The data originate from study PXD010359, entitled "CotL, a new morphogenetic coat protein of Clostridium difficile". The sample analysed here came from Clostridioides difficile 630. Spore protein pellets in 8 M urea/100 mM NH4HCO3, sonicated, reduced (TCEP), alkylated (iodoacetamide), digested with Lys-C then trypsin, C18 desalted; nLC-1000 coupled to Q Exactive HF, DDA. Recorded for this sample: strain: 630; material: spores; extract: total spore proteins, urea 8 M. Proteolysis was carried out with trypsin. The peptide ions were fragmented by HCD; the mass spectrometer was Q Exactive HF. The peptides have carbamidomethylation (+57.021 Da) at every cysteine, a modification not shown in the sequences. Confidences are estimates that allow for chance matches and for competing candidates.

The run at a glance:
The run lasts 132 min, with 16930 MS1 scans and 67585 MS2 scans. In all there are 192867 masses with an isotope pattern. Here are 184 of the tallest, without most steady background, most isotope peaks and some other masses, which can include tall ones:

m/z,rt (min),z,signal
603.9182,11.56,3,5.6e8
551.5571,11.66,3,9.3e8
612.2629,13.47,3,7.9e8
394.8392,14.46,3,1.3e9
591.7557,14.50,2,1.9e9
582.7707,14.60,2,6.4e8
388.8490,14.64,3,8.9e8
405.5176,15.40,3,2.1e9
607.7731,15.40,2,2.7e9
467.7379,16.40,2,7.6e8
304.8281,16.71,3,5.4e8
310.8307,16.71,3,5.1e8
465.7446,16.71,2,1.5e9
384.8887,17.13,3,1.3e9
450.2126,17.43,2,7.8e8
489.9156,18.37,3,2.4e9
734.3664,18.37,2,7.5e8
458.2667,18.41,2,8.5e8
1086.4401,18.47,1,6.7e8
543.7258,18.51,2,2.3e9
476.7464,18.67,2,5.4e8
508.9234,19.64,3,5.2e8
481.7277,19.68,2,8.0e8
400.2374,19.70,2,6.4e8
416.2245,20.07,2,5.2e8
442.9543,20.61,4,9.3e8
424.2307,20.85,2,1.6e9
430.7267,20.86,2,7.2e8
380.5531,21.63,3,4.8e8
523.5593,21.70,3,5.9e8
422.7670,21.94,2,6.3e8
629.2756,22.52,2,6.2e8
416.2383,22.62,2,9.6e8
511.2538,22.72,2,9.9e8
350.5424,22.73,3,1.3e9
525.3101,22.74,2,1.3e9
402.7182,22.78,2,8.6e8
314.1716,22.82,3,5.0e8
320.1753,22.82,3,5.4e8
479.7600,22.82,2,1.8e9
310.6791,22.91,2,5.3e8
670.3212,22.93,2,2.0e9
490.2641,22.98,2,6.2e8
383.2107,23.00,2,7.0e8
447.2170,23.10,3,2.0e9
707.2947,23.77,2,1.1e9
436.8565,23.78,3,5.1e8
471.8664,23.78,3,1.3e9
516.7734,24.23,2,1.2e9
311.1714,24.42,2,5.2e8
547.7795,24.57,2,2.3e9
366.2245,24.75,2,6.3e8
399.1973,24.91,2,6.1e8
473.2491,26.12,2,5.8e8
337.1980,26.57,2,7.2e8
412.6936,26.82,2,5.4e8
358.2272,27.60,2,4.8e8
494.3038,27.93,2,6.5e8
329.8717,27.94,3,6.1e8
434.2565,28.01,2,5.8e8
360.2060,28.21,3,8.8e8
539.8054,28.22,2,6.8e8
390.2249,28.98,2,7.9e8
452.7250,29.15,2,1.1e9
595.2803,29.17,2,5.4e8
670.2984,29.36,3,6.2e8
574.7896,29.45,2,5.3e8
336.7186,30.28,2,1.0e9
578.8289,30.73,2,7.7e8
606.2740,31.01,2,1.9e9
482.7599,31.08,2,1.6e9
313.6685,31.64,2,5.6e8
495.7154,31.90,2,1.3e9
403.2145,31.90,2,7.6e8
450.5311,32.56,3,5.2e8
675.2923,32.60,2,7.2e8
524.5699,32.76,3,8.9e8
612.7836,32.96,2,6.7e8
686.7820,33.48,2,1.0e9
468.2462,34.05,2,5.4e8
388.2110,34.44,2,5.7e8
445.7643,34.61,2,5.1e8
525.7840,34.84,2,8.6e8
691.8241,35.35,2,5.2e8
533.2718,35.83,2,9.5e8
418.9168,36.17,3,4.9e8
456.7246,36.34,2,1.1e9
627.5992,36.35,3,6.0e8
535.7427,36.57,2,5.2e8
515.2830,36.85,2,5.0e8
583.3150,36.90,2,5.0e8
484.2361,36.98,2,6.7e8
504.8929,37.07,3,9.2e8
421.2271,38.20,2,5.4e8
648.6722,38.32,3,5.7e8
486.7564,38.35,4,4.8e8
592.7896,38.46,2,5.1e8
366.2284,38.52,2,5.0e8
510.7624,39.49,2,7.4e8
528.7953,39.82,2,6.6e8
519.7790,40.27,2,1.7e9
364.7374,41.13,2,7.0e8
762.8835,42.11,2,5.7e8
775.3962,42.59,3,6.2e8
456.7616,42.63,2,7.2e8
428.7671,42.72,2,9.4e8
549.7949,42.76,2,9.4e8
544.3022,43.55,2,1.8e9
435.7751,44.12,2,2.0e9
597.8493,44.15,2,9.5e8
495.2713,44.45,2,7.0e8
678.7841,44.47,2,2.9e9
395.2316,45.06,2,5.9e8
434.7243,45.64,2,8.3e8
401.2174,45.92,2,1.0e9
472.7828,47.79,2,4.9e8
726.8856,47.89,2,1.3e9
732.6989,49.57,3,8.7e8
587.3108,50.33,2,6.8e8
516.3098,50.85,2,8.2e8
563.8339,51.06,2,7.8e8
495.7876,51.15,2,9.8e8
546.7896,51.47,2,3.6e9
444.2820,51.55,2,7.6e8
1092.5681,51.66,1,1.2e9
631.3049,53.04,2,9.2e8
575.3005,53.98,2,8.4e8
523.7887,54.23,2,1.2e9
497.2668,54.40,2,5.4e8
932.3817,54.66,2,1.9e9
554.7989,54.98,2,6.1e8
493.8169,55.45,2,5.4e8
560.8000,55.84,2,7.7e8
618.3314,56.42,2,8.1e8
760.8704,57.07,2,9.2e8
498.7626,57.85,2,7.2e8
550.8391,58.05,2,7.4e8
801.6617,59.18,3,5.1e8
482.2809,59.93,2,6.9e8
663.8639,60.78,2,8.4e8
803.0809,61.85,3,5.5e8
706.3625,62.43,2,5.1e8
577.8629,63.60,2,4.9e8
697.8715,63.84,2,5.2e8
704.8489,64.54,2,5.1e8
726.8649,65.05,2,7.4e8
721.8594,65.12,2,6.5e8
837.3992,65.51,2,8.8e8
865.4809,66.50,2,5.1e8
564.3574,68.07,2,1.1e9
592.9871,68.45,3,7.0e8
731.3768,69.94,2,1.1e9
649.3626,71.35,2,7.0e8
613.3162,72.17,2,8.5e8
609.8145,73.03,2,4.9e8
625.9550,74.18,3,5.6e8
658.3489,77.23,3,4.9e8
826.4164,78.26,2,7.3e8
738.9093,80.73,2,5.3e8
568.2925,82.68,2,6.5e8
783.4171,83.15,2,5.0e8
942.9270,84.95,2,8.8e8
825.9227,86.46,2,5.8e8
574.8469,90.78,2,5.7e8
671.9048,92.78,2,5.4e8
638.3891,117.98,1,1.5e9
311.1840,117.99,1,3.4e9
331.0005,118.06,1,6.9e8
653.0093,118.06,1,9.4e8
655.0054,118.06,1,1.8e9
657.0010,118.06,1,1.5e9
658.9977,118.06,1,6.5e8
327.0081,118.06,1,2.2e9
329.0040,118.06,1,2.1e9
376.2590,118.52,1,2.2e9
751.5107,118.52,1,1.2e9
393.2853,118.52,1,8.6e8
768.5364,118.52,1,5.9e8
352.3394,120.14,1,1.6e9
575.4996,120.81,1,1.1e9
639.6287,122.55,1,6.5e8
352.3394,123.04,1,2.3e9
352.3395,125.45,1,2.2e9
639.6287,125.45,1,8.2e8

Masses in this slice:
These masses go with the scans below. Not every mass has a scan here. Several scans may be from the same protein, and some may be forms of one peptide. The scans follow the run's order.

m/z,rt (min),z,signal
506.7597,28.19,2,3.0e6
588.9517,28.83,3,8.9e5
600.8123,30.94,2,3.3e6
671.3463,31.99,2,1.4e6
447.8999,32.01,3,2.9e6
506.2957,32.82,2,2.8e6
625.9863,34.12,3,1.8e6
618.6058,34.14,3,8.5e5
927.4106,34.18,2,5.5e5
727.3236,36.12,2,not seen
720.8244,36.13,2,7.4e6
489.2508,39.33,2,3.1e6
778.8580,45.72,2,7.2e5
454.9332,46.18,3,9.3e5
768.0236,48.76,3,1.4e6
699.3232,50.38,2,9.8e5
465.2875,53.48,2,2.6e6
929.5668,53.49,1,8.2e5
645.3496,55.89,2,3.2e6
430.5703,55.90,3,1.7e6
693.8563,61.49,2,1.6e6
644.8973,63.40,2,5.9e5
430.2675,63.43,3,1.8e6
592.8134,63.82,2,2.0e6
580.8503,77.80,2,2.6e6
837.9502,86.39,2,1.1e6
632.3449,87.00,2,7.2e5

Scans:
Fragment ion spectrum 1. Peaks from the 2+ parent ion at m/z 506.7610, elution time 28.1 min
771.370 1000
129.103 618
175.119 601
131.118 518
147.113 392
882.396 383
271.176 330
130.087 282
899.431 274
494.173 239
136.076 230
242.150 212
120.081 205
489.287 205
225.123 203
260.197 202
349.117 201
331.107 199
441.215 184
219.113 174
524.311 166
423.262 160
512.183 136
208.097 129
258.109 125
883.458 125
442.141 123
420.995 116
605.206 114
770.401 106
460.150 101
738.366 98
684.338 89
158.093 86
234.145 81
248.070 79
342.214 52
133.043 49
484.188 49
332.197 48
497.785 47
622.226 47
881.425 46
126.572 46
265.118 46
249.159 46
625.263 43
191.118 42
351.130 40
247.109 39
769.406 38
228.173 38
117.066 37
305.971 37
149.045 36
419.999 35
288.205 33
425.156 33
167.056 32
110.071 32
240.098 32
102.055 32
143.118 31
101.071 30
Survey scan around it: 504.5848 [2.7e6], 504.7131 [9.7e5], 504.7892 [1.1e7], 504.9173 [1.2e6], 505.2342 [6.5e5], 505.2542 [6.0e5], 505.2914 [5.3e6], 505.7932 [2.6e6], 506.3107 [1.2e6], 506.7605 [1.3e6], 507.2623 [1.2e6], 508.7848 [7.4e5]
Ranked matches:
#1 IQSCTYIK: 99%
From: Uncharacterized protein (CD630_05900, Q189D3)
Interpreted peaks:
101.07,imm(Q)
129.10,y1-H2O
130.09,y1-NH3
133.04,imm(C(cam))
136.08,imm(Y)
147.11,y1
225.12,b2-NH3
242.15,b2
260.20,y2
331.11,int. SCT-H2O
349.12,int. SCT
423.26,y3
441.22,y7-H2O++
512.18,int. SCTY
524.31,y4
684.34,y5
771.37,y6
881.43,y7-H2O
882.40,y7-NH3
899.43,y7

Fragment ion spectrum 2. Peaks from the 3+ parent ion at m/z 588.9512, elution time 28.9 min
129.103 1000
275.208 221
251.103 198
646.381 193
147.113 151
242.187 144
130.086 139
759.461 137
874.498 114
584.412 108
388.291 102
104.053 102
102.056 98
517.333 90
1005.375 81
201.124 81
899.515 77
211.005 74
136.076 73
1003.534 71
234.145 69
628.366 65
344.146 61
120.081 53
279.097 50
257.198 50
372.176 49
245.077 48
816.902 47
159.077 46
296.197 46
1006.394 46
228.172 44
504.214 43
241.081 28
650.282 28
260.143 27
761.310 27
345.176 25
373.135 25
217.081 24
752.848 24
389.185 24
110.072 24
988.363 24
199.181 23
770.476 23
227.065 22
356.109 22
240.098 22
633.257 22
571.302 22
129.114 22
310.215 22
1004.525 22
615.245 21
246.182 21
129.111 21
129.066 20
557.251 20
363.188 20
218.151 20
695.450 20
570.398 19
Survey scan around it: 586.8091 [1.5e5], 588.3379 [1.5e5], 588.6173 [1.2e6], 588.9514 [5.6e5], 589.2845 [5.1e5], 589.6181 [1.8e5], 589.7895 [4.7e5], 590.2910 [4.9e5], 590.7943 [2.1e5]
Ranked matches:
#1 MKEDEQEDIEELKK as its M+1 isotope: 99%
From: Uncharacterized protein (CD630_05900, Q189D3)
Interpreted peaks:
102.06,imm(E)
104.05,imm(M)
129.10,y1-H2O
130.09,y1-NH3
147.11,y1
257.20,y2-H2O
260.14,b2
275.21,y2
372.18,int. IEE
373.14,int. DEQ
388.29,y3
389.19,b3
504.21,b4
517.33,y4
615.25,b5-H2O
628.37,y5-H2O
633.26,b5
646.38,y5
752.85,y12++
759.46,y6
761.31,b6
816.90,y13++
874.50,y7
988.36,b8-NH3
1003.53,y8
1005.38,b8

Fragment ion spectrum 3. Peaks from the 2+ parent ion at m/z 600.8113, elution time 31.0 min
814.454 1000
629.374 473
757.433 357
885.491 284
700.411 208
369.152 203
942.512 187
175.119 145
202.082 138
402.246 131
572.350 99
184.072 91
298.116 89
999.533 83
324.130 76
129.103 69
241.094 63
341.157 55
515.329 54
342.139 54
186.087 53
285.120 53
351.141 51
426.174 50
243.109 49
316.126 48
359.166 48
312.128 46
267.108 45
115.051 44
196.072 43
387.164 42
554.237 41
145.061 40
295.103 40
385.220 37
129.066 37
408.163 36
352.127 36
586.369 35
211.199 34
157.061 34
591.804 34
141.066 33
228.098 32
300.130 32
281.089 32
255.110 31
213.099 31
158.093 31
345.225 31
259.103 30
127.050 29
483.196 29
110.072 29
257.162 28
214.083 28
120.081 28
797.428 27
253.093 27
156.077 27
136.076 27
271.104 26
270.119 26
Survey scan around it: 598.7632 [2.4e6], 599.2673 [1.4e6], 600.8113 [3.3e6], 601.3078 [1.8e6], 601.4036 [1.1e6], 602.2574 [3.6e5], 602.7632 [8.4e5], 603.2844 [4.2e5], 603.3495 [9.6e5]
Ranked matches:
#1 GGSGGAGGAGGLGGIR: 90%
From: Uncharacterized protein (CD630_05900, Q189D3)
Interpreted peaks:
115.05,b2
127.05,int. GS-H2O
129.07,int. GA
145.06,int. GS
158.09,y1-NH3
175.12,y1
184.07,b3-H2O
186.09,int. GGA
202.08,b3
241.09,b4-H2O
243.11,int. GGAG
259.10,b4
298.12,b5-H2O
316.13,b5
345.23,y3
359.17,a6
369.15,b6-H2O
385.22,y4-NH3
387.16,b6
402.25,y4
426.17,b7-H2O
483.20,b8-H2O
515.33,y5
554.24,b9-H2O
572.35,y6
591.80,precursor-H2O++
629.37,y7
700.41,y8
757.43,y9
797.43,y10-NH3
814.45,y10
885.49,y11
942.51,y12
999.53,y13

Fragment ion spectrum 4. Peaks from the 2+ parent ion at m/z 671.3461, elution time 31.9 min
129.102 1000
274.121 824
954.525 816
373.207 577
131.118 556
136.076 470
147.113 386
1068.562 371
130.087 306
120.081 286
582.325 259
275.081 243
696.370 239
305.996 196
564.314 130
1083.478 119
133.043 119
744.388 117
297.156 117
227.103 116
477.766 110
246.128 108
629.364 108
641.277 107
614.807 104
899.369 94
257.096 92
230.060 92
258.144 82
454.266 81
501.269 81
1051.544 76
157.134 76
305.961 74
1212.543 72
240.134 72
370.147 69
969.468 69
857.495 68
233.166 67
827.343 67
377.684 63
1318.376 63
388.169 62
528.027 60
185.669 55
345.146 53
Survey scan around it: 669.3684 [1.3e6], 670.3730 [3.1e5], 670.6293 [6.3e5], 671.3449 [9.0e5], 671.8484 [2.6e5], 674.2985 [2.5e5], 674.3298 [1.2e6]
Ranked matches:
#1 LCNPLDKQPEK: 99%
From: Uncharacterized protein (CD630_05900, Q189D3)
Interpreted peaks:
129.10,y1-H2O
130.09,y1-NH3
133.04,imm(C(cam))
147.11,y1
227.10,int. PE
246.13,a2
258.14,y2-H2O
274.12,b2
275.08,int. CN
373.21,y3
388.17,b3
454.27,int. PLDK
477.77,y8++
501.27,y4
582.33,int. PLDKQ
614.81,y10++
629.36,y5
744.39,y6
954.53,y8
969.47,b8
1051.54,y9-NH3
1068.56,y9

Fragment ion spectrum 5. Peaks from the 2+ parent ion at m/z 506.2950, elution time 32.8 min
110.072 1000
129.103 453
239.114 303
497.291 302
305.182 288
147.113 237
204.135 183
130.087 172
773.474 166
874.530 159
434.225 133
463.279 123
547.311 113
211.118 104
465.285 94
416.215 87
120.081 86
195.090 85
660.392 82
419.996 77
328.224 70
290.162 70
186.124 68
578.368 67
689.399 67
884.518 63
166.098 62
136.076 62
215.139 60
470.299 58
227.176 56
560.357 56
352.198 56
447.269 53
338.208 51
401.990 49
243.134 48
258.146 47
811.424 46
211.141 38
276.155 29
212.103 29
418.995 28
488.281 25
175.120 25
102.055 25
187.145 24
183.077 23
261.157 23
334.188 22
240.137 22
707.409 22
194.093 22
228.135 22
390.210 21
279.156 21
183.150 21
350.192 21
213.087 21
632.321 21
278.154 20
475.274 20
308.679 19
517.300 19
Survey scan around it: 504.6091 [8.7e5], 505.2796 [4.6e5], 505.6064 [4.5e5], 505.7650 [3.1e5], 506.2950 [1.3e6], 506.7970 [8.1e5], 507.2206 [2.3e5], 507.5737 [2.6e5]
Ranked matches:
#1 HTLLIETGK: 99%
From: Uncharacterized protein (CD630_05900, Q189D3)
Interpreted peaks:
102.06,imm(E)
110.07,imm(H)
129.10,y1-H2O
130.09,y1-NH3
147.11,y1
186.12,y2-H2O
187.15,int. TL-CO
204.14,y2
211.12,a2
215.14,int. TL
227.18,int. LL
239.11,b2
243.13,int. IE
305.18,y3
328.22,int. TLL
334.19,b3-H2O
352.20,b3
416.22,y4-H2O
434.23,y4
447.27,b4-H2O
465.29,b4
497.29,precursor-H2O++
547.31,y5
560.36,b5-H2O
578.37,b5
660.39,y6
689.40,b6-H2O
707.41,b6
773.47,y7
874.53,y8

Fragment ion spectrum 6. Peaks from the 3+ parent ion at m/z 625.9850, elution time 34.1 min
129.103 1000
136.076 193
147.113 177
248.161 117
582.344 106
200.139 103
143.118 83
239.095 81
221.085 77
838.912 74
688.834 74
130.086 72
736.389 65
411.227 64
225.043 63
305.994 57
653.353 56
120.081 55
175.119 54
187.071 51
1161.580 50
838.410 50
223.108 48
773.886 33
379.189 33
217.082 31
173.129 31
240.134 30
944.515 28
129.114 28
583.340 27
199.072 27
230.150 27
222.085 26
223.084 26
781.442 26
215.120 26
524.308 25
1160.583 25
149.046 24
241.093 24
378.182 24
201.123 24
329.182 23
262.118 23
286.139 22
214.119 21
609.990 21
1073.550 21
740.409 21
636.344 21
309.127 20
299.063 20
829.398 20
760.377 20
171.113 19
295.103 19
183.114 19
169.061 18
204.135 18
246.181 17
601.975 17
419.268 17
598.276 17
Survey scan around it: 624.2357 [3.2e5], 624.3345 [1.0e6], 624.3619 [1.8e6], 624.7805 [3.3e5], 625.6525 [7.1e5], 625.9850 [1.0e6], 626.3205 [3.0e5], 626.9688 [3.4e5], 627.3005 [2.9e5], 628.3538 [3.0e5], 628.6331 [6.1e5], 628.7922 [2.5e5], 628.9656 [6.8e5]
Ranked matches:
#1 AKEGLSESEYKEIYTK as its M+1 isotope: 99%
From: Uncharacterized protein (CD630_05900, Q189D3)
Interpreted peaks:
129.10,y1-H2O
130.09,y1-NH3
136.08,imm(Y)
147.11,y1
183.11,b2-NH3
200.14,b2
230.15,y2-H2O
248.16,y2
329.18,b3
411.23,y3
524.31,y4
601.98,y15+++
653.35,y5
688.83,y11++
773.89,y13++
781.44,y6
829.40,y14-H2O++
838.41,y14++
838.91,y14++ isotope
944.52,y7
1073.55,y8
1160.58,y9
1161.58,y9 isotope

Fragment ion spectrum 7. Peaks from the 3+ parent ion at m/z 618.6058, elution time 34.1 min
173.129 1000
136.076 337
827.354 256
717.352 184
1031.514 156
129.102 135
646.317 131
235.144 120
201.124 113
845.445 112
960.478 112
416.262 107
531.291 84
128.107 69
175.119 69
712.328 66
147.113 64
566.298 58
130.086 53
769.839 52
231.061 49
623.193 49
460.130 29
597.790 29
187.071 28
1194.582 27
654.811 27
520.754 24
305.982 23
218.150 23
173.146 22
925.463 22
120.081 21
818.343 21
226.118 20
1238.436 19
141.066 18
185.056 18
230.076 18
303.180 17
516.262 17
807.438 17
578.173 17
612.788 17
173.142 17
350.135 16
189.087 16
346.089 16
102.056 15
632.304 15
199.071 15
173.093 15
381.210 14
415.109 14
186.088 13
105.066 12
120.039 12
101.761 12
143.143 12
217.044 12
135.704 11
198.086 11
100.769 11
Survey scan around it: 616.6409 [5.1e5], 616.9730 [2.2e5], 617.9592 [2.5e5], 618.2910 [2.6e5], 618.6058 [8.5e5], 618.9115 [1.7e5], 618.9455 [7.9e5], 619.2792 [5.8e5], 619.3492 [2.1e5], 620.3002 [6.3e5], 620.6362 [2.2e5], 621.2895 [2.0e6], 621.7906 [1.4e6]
Ranked matches:
#1 SIDDDNYADKADDIQR: 90%
From: Uncharacterized protein (CD630_05900, Q189D3)
Interpreted peaks:
136.08,imm(Y)
173.13,a2
175.12,y1
187.07,int. AD
201.12,b2
230.08,int. DN
231.06,int. DD
303.18,y2
346.09,int. DDD
350.14,int. YAD
416.26,y3
460.13,int. DDDN
516.26,y9++
531.29,y4
597.79,y10++
646.32,y5
654.81,y11++
712.33,y12++
717.35,y6
769.84,y13++
818.34,y14-H2O++
827.35,y14++
845.45,y7
960.48,y8
1031.51,y9
1194.58,y10

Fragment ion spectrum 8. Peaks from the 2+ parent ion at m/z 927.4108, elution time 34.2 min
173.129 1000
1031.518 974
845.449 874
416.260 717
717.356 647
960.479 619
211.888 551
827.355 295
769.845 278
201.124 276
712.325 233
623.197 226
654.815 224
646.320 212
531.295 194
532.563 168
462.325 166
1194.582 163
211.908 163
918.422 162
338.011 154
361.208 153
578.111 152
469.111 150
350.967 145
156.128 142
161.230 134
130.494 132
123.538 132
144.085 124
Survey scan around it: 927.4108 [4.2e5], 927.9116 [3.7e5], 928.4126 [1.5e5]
Same neutral mass as scan 7, at another charge and at about the same time. Recurring here: scan 7's y7, y8, y9, y10, y11++, y12++, y13++ and y14++.
Ranked matches:
#1 SIDDDNYADKADDIQR: 99%
From: Uncharacterized protein (CD630_05900, Q189D3)
Interpreted peaks:
173.13,a2
201.12,b2
416.26,y3
531.30,y4
646.32,y5
654.82,y11++
712.33,y12++
717.36,y6
769.85,y13++
827.36,y14++
845.45,y7
918.42,precursor-H2O++
960.48,y8
1031.52,y9
1194.58,y10

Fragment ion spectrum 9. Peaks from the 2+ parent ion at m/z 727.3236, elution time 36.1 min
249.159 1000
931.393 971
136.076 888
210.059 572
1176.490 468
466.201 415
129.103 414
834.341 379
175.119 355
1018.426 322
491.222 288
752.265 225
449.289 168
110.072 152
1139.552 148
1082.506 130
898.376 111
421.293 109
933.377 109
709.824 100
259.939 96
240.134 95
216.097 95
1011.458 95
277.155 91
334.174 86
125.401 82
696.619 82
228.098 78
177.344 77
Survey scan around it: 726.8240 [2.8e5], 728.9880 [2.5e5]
Ranked matches:
#1 YIGTSPPMDNSDR as its M+1 isotope: 99%
From: Uncharacterized protein (CD630_05900, Q189D3)
Interpreted peaks:
136.08,imm(Y)
175.12,y1
249.16,a2
277.16,b2
334.17,b3
466.20,y8++
491.22,y4
834.34,y7
931.39,y8
1018.43,y9
1176.49,y11

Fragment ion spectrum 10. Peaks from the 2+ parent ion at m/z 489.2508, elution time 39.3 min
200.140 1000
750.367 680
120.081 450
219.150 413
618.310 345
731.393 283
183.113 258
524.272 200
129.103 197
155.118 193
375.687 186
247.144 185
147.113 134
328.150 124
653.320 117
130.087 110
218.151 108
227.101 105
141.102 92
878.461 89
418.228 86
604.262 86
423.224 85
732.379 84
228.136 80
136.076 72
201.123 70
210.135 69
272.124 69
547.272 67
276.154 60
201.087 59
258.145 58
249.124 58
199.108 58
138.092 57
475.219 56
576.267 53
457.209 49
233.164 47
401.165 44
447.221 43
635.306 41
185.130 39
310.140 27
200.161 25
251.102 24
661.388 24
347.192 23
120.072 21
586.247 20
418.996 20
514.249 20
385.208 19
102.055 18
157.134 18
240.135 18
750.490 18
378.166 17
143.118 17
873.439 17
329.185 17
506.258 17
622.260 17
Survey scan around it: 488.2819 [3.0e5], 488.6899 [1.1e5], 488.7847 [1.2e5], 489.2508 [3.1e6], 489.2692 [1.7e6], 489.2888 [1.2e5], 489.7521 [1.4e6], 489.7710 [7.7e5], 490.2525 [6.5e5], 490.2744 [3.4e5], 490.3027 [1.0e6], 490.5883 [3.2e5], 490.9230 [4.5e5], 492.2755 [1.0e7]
Ranked matches:
#1 NLPETFEK: 98%
From: Uncharacterized protein (CD630_05900, Q189D3)
Interpreted peaks:
102.06,imm(E)
120.08,imm(F)
129.10,y1-H2O
130.09,y1-NH3
147.11,y1
199.11,int. PE-CO
200.14,a2
227.10,int. PE
228.14,b2
249.12,int. TF
258.15,y2-H2O
276.15,y2
310.14,int. PET-H2O
328.15,int. PET
375.69,y6++
378.17,int. ETF
423.22,y3
475.22,int. PETF
506.26,y4-H2O
524.27,y4
604.26,int. PETFE
635.31,y5-H2O
653.32,y5
750.37,y6

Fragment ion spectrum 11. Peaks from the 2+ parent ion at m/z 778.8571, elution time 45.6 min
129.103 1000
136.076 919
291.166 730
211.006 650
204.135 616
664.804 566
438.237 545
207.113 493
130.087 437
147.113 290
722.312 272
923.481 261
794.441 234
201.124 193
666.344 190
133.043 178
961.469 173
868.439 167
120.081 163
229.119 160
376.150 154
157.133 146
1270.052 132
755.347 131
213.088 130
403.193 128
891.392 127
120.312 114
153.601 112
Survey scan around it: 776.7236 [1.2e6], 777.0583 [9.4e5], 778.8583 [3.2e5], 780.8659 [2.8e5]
Ranked matches:
#1 IDCNMEKEVFSGK: 99%
From: Uncharacterized protein (CD630_05900, Q189D3)
Interpreted peaks:
120.08,imm(F)
129.10,y1-H2O
130.09,y1-NH3
133.04,imm(C(cam))
147.11,y1
201.12,a2
204.14,y2
229.12,b2
291.17,y3
438.24,y4
664.80,y11++
666.34,y6
722.31,y12++
794.44,y7
923.48,y8

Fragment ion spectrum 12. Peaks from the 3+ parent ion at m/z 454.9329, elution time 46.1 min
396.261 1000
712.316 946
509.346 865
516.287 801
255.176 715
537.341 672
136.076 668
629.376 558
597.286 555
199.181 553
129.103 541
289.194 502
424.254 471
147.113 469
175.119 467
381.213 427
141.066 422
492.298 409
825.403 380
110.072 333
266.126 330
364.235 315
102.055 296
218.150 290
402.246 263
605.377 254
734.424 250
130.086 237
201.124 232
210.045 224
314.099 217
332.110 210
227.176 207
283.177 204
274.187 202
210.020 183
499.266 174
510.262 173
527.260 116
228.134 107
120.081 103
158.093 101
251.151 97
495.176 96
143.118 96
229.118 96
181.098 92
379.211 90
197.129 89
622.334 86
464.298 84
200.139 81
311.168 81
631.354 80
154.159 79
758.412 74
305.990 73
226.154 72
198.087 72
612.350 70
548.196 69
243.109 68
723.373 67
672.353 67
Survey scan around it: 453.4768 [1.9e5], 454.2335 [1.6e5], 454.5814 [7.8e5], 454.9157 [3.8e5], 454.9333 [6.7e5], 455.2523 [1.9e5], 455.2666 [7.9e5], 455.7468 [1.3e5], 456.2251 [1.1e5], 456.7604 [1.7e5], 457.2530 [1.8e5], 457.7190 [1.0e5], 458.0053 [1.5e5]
Ranked matches:
#1 LIHQIELNQVR: 99%
From: Uncharacterized protein (CD630_05900, Q189D3)
Interpreted peaks:
102.06,imm(E)
110.07,imm(H)
158.09,y1-NH3
175.12,y1
199.18,a2
227.18,b2
274.19,y2
364.24,b3
379.21,int. IHQ
402.25,y3
424.25,b7++
464.30,a4
492.30,b4
499.27,y4-NH3
516.29,y4
605.38,b5
612.35,y5-NH3
629.38,y5
734.42,b6
758.41,y6

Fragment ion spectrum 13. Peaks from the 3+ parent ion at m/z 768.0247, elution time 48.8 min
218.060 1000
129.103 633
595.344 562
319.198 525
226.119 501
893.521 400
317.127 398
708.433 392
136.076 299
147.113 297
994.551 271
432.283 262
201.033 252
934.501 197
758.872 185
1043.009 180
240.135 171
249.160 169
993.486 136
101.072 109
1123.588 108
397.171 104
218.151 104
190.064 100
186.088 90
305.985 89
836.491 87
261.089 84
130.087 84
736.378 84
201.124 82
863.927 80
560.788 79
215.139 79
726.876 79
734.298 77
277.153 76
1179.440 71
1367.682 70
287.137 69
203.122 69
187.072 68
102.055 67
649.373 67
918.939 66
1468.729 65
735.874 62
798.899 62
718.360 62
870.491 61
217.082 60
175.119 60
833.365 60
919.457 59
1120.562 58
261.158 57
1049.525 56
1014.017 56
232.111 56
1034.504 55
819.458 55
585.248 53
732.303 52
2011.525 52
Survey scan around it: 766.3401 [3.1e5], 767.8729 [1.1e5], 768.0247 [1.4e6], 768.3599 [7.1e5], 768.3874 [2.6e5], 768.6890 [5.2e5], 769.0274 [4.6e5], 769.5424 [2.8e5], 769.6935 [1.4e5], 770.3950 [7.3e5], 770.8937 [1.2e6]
Ranked matches:
#1 GCVMEEKTDEETGQIYITAK: 99%
From: Uncharacterized protein (CD630_05900, Q189D3)
Interpreted peaks:
101.07,imm(Q)
102.06,imm(E)
129.10,y1-H2O
130.09,y1-NH3
136.08,imm(Y)
147.11,y1
186.09,int. GQ
190.06,a2
201.12,y2-NH3
215.14,int. IT
217.08,int. TD
218.06,b2
218.15,y2
249.16,int. IY-CO
261.09,int. ME
277.15,int. IY
287.14,int. TGQ
317.13,b3
319.20,y3
432.28,y4
595.34,y5
708.43,y6
798.90,y14++
819.46,y7-NH3
836.49,y7
893.52,y8
918.94,y16-H2O++
993.49,y17++
994.55,y9
1034.50,y18-NH3++
1043.01,y18++
1123.59,y10
1367.68,y12
1468.73,y13

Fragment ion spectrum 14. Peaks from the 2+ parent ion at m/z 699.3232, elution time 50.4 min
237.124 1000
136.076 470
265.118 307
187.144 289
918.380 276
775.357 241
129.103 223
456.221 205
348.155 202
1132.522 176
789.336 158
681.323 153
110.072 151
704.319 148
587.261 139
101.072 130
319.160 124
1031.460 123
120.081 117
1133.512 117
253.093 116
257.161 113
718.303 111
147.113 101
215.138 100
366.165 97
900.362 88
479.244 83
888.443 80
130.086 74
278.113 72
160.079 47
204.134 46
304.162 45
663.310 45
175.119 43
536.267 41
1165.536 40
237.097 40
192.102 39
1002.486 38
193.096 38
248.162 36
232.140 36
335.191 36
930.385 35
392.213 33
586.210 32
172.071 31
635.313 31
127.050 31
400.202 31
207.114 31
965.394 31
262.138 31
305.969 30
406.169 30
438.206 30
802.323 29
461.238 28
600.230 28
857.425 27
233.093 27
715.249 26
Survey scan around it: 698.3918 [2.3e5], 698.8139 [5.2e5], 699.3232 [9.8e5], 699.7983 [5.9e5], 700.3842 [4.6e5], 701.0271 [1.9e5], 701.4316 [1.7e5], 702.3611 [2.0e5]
Ranked matches:
#1 MTYNLAGVDEER: 90%
From: Uncharacterized protein (CD630_05900, Q189D3)
Interpreted peaks:
136.08,imm(Y)
175.12,y1
233.09,b2
304.16,y2
704.32,y6
775.36,y7
888.44,y8
1002.49,y9
1165.54,y10
Probably co-isolated: TYTIEAMMHDGK, 2+, precursor 698.82. Ions: y1 147.11, y2 204.13, b2 265.12, y3 319.16, b3 366.17, y4 456.22, y5 587.26, y6 718.30, y7 789.34, y8 918.38, y9 1031.46

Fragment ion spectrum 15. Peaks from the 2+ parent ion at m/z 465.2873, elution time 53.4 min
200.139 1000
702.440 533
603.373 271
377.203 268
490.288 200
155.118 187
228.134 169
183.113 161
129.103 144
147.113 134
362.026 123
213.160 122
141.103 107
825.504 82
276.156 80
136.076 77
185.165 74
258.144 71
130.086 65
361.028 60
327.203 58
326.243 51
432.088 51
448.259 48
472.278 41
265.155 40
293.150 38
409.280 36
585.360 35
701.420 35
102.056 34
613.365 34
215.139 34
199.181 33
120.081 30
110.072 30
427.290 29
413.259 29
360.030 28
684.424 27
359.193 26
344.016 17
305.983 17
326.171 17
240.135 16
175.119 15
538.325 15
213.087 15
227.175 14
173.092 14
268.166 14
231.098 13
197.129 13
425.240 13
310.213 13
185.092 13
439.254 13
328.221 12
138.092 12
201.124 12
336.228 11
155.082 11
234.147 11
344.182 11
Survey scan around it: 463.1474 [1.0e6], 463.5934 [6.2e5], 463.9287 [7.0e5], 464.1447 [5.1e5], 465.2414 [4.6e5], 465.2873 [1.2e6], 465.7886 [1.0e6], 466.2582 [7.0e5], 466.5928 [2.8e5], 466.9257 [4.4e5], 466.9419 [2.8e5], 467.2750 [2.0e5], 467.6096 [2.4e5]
Ranked matches:
#1 NIVLLTEK: 99%
From: Uncharacterized protein (CD630_05900, Q189D3)
Interpreted peaks:
102.06,imm(E)
129.10,y1-H2O
130.09,y1-NH3
147.11,y1
185.17,int. IV-CO
197.13,int. LT-H2O
199.18,int. LL-CO
200.14,a2
213.09,int. TE-H2O
213.16,int. IV
215.14,int. LT
227.18,int. LL
228.13,b2
231.10,int. TE
258.14,y2-H2O
276.16,y2
310.21,int. LLT-H2O
326.17,int. LTE-H2O
326.24,int. IVL
327.20,b3
328.22,int. LLT
344.18,int. LTE
359.19,y3-H2O
377.20,y3
427.29,int. VLLT
472.28,y4-H2O
490.29,y4
585.36,y5-H2O
603.37,y5
684.42,y6-H2O
702.44,y6

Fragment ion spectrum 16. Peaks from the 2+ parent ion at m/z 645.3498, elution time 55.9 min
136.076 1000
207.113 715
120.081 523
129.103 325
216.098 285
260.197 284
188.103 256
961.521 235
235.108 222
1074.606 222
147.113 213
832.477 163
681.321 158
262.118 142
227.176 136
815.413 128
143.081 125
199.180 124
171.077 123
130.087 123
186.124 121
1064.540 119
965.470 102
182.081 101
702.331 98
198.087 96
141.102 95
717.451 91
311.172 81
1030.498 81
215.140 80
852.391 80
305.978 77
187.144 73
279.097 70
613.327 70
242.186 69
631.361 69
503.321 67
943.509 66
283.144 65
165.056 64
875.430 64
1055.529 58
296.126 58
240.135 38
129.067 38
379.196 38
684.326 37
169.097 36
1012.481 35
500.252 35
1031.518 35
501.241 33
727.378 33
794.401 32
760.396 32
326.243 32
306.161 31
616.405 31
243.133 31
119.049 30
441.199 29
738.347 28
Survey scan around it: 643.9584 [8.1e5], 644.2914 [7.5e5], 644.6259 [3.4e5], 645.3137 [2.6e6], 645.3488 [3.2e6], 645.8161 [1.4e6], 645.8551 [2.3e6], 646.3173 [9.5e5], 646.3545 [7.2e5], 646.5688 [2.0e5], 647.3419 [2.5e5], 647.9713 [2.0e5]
Ranked matches:
#1 NTLEDTLKDIK: 99%
From: Uncharacterized protein (CD630_05900, Q189D3)
Interpreted peaks:
129.10,y1-H2O
130.09,y1-NH3
147.11,y1
188.10,a2
198.09,b2-H2O
216.10,b2
242.19,y2-H2O
260.20,y2
311.17,b3-H2O
441.20,b4-NH3
503.32,y4
616.41,y5
717.45,y6
832.48,y7
943.51,y8-H2O
961.52,y8
1030.50,b9
1074.61,y9
Probably co-isolated: ILVLNCGSSSLK, 2+, precursor 645.86. Ions: b2 227.18, b3 326.24, y7 738.35, y8 852.39, y9 965.47, b10 1031.52, y10 1064.54

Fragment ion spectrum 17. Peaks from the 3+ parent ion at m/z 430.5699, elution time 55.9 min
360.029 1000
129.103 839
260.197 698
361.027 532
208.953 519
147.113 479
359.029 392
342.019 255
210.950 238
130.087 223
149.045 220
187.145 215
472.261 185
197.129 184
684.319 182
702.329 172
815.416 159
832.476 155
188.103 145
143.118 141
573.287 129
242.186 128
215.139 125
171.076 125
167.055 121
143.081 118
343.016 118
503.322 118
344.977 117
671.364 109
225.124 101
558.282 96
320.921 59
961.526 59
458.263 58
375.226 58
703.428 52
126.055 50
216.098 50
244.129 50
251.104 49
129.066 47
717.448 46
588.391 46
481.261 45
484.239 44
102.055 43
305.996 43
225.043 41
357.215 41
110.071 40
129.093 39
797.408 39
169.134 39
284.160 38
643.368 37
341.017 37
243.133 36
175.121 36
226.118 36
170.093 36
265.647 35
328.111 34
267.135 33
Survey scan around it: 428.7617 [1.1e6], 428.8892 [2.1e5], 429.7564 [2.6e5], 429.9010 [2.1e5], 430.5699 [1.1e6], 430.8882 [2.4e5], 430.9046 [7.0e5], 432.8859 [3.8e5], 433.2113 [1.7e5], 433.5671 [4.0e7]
The same neutral mass as scan 16, in a different charge state and at about the same time. The peaks in common include scan 16's b2, y1, y2, y4, y6, y7 and y8.
Ranked matches:
#1 NTLEDTLKDIK: 99%
From: Uncharacterized protein (CD630_05900, Q189D3)
Interpreted peaks:
102.06,imm(E)
129.10,y1-H2O
130.09,y1-NH3
147.11,y1
188.10,a2
216.10,b2
242.19,y2-H2O
260.20,y2
357.22,y3-H2O
375.23,y3
458.26,int. DTLK
472.26,y8-H2O++
481.26,y8++
503.32,y4
717.45,y6
832.48,y7
961.53,y8

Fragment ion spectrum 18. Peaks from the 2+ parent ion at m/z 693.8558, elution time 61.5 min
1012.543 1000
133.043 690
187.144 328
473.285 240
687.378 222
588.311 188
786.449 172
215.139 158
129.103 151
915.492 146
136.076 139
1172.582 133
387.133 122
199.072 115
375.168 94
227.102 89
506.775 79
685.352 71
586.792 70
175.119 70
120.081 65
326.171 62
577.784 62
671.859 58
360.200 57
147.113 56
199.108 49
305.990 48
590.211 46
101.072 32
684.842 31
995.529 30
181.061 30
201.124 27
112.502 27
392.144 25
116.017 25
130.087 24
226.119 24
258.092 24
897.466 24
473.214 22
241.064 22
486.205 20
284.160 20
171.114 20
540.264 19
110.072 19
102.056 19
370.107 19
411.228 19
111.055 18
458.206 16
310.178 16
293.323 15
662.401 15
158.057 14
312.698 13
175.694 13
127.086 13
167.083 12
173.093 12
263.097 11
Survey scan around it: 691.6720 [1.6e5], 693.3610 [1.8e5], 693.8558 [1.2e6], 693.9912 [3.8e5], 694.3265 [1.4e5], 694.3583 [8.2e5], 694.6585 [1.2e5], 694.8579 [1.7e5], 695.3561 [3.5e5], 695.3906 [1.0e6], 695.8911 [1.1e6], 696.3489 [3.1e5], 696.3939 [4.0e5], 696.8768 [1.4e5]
Ranked matches:
#1 TLCPEVVDIANR: 99%
From: Uncharacterized protein (CD630_05900, Q189D3)
Interpreted peaks:
102.06,imm(E)
133.04,imm(C(cam))
175.12,y1
187.14,a2
199.11,int. PE-CO
215.14,b2
227.10,int. PE
258.09,int. CP
326.17,int. PEV
360.20,y3
375.17,b3
387.13,int. CPE
473.29,y4
486.21,int. CPEV
506.78,y9++
540.26,int. PEVVD
577.78,y10-H2O++
586.79,y10++
588.31,y5
687.38,y6
786.45,y7
915.49,y8
1012.54,y9
1172.58,y10

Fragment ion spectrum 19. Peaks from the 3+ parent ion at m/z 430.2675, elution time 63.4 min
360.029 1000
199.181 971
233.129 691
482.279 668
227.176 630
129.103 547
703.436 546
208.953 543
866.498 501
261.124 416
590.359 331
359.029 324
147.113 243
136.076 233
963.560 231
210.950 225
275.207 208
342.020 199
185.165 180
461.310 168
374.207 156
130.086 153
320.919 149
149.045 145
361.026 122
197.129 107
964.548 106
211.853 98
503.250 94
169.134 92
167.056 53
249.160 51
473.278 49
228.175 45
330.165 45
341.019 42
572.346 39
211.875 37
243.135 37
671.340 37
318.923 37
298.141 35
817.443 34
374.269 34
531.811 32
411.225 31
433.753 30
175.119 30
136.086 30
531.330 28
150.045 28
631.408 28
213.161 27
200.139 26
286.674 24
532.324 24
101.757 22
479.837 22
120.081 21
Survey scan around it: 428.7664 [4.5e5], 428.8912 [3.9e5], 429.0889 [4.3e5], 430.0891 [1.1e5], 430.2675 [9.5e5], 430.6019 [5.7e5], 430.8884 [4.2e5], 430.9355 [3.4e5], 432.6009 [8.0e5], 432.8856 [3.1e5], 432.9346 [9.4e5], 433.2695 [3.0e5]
Ranked matches:
#1 LLVPYIESVKK: 99%
From: Uncharacterized protein (CD630_05900, Q189D3)
Interpreted peaks:
129.10,y1-H2O
130.09,y1-NH3
136.08,imm(Y)
147.11,y1
169.13,int. VP-CO
185.17,int. LV-CO
197.13,int. VP
199.18,a2
213.16,int. LV
227.18,b2
233.13,int. PY-CO
243.14,int. IE
261.12,int. PY
275.21,y2
286.67,y5-H2O++
330.17,int. IES
374.21,int. PYI
433.75,y7++
461.31,y4
473.28,y8-H2O++
482.28,y8++
503.25,int. PYIE
531.81,y9++
572.35,y5-H2O
590.36,y5
703.44,y6
866.50,y7
963.56,y8

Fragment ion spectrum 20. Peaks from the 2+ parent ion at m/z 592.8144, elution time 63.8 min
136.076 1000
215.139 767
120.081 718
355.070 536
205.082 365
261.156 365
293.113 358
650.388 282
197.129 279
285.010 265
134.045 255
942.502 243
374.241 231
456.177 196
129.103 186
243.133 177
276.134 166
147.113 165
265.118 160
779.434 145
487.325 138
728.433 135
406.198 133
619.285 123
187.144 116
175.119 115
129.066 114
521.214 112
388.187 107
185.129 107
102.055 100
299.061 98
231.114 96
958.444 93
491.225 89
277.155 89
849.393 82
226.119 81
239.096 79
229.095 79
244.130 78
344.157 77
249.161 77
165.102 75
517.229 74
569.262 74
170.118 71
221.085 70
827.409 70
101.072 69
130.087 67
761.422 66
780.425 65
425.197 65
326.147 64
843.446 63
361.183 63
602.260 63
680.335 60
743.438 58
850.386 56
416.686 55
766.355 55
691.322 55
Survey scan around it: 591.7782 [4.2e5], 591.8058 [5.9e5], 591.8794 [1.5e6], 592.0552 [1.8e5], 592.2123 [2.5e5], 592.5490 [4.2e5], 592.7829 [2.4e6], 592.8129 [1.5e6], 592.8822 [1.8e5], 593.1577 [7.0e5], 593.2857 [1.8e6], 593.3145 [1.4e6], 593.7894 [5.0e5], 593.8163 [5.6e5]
Ranked matches:
#1 EIYEYLINK: 99%
From: Uncharacterized protein (CD630_05900, Q189D3)
Interpreted peaks:
102.06,a1
129.10,y1-H2O
130.09,y1-NH3
136.08,imm(Y)
147.11,y1
215.14,a2
243.13,b2
244.13,y2-NH3
261.16,y2
374.24,y3
388.19,b3-H2O
406.20,b3
456.18,int. YEY
487.33,y4
517.23,b4-H2O
569.26,int. IYEY
650.39,y5
761.42,y6-H2O
779.43,y6
942.50,y7

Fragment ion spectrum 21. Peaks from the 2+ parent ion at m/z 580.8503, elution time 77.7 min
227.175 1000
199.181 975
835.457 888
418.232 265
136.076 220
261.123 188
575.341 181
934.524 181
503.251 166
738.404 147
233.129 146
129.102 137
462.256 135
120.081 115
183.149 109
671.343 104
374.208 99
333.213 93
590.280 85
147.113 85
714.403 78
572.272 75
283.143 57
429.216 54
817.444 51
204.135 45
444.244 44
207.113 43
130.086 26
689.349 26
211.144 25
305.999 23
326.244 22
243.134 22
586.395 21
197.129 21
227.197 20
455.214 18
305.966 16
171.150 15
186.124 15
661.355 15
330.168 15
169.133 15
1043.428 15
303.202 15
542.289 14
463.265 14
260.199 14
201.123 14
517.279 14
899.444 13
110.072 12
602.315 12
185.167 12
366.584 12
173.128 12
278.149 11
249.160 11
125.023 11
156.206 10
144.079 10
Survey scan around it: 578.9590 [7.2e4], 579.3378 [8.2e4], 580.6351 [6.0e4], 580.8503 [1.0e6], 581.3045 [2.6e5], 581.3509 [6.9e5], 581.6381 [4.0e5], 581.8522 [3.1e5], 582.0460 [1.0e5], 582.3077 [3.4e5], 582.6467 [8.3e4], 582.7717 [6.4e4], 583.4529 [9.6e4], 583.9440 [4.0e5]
Relative to scan 19, this peptide measures about 128.09 Da lighter. Recurring here: scan 19's b2 and y1. Shifted by that mass: scan 19's y4 to 333.21 (y3 here), y5 to 462.26 (y4 here), y6 to 575.34 (y5 here), y7 to 738.40 (y6 here), y8 to 835.46 (y7 here).
Ranked matches:
#1 LLVPYIESVK: 99%
From: Uncharacterized protein (CD630_05900, Q189D3)
Interpreted peaks:
129.10,y1-H2O
130.09,y1-NH3
136.08,imm(Y)
147.11,y1
169.13,int. VP-CO
197.13,int. VP
199.18,a2
227.18,b2
233.13,int. PY-CO
243.13,int. IE
261.12,int. PY
326.24,b3
330.17,int. IES
333.21,y3
374.21,int. PYI
418.23,y7++
444.24,y4-H2O
462.26,y4
503.25,int. PYIE
575.34,y5
590.28,int. PYIES
689.35,int. PYIESV
738.40,y6
817.44,y7-H2O
835.46,y7
934.52,y8

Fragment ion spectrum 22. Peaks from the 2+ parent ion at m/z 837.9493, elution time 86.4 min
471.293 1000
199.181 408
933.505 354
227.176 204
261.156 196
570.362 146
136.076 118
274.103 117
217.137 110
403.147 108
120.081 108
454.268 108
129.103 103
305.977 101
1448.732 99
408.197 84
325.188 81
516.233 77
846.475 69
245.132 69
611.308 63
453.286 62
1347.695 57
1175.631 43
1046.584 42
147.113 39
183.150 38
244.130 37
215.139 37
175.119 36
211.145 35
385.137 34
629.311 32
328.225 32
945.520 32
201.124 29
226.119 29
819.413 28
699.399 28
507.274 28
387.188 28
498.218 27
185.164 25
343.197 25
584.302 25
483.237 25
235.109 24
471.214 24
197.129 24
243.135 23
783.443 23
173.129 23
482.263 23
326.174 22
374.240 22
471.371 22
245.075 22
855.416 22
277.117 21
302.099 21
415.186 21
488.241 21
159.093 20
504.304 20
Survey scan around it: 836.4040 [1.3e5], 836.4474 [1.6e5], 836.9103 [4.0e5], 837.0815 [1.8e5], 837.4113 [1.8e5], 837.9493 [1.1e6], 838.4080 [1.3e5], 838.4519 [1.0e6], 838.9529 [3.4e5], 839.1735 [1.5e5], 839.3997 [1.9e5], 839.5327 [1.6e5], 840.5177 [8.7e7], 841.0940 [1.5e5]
Ranked matches:
#1 LLTGDEISFEVPLNK: 99%
From: Uncharacterized protein (CD630_05900, Q189D3)
Interpreted peaks:
120.08,imm(F)
129.10,y1-H2O
147.11,y1
173.13,int. IS-CO
183.15,int. PL-CO
197.13,int. VP
199.18,a2
201.12,int. IS
211.15,int. PL
215.14,int. LT
227.18,b2
235.11,int. SF
243.14,int. EI
244.13,y2-NH3
245.08,int. DE
261.16,y2
274.10,int. TGD
277.12,int. FE
302.10,int. GDE
325.19,int. PLN
326.17,int. EVP
328.23,b3
374.24,y3
387.19,int. LTGD
403.15,int. TGDE
415.19,int. GDEI
454.27,y4-NH3
471.29,y4
482.26,b5-H2O
570.36,y5
611.31,b6-H2O
629.31,b6
699.40,y6
846.48,y7
933.51,y8
1046.58,y9
1175.63,y10
1347.70,y12
1448.73,y13

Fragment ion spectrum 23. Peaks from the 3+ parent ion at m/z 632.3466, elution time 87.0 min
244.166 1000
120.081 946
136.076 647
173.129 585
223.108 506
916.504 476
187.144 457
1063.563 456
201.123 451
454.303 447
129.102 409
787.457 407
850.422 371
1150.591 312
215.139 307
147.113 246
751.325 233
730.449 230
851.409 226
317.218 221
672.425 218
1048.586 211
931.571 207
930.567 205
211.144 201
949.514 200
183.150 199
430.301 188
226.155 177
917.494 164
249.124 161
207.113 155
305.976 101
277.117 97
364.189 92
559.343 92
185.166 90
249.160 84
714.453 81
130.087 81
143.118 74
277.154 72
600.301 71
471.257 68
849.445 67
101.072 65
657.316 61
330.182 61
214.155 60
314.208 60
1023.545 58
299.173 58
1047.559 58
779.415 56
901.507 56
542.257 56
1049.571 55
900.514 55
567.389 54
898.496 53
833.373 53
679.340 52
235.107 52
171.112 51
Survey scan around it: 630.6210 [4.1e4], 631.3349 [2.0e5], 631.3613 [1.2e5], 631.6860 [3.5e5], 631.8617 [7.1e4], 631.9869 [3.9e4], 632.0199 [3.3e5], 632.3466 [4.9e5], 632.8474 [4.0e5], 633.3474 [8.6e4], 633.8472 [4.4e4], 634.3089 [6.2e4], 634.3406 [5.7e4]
Ranked matches:
#1 SYEKENVLSIYIPIPK as its M+2 isotope: 50%
#2 SYEKEN(deam)VLSIYIPIPK as its M+1 isotope: 35%
Either deamidation, or the instrument picked a heavier isotope.
From: Uncharacterized protein (CD630_05900, Q189D3)
Interpreted peaks, assuming the first:
129.10,y1-H2O
130.09,y1-NH3
136.08,imm(Y)
147.11,y1
223.11,a2
226.16,y2-H2O
244.17,y2
314.21,int. LSI
364.19,int. SIY
454.30,y4
471.26,int. KENV
567.39,y5
730.45,y6
751.33,b6
833.37,b7-NH3
930.57,y8
931.57,y8 isotope

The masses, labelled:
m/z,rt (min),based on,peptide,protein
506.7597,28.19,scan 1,IQSCTYIK,Uncharacterized protein (Q189D3)
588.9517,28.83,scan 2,MKEDEQEDIEELKK as its M+1 isotope,Uncharacterized protein (Q189D3)
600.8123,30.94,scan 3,GGSGGAGGAGGLGGIR,Uncharacterized protein (Q189D3)
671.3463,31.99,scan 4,LCNPLDKQPEK,Uncharacterized protein (Q189D3)
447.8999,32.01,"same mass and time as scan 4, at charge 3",LCNPLDKQPEK,Uncharacterized protein (Q189D3)
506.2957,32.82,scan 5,HTLLIETGK,Uncharacterized protein (Q189D3)
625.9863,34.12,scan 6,AKEGLSESEYKEIYTK as its M+1 isotope,Uncharacterized protein (Q189D3)
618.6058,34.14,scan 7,SIDDDNYADKADDIQR,Uncharacterized protein (Q189D3)
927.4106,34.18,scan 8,SIDDDNYADKADDIQR,Uncharacterized protein (Q189D3)
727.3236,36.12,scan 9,YIGTSPPMDNSDR as its M+1 isotope,Uncharacterized protein (Q189D3)
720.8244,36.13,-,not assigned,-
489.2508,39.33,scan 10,NLPETFEK,Uncharacterized protein (Q189D3)
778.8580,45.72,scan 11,IDCNMEKEVFSGK,Uncharacterized protein (Q189D3)
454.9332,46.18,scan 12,LIHQIELNQVR,Uncharacterized protein (Q189D3)
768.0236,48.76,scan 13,GCVMEEKTDEETGQIYITAK,Uncharacterized protein (Q189D3)
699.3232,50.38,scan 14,MTYNLAGVDEER,Uncharacterized protein (Q189D3)
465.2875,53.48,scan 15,NIVLLTEK,Uncharacterized protein (Q189D3)
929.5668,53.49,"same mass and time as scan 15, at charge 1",NIVLLTEK,Uncharacterized protein (Q189D3)
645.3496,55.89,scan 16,NTLEDTLKDIK,Uncharacterized protein (Q189D3)
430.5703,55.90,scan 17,NTLEDTLKDIK,Uncharacterized protein (Q189D3)
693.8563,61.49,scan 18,TLCPEVVDIANR,Uncharacterized protein (Q189D3)
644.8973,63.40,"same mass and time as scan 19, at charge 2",LLVPYIESVKK,Uncharacterized protein (Q189D3)
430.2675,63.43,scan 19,LLVPYIESVKK,Uncharacterized protein (Q189D3)
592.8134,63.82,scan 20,EIYEYLINK,Uncharacterized protein (Q189D3)
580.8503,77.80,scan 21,LLVPYIESVK,Uncharacterized protein (Q189D3)
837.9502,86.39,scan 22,LLTGDEISFEVPLNK,Uncharacterized protein (Q189D3)
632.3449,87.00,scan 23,SYEKENVLSIYIPIPK as its M+2 isotope (uncertain),Uncharacterized protein (Q189D3)

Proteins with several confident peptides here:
- Scans 1, 2, 3, 4, 5, 6, 7, 8, 9, 10, 11, 12, 13, 14, 15, 16, 17, 18, 19, 20, 21, 22 and 23: 21 peptides of Uncharacterized protein (CD630_05900, Q189D3). These scans cover residues 50-69, 83-94, 147-155, 231-241, 248-255, 284-294, 383-393, 419-442, 473-493, 657-672, 681-693, 858-866, 990-1003, 1097-1108, 1122-1153, 1364-1374 and 1476-1490 of its 1736 residues.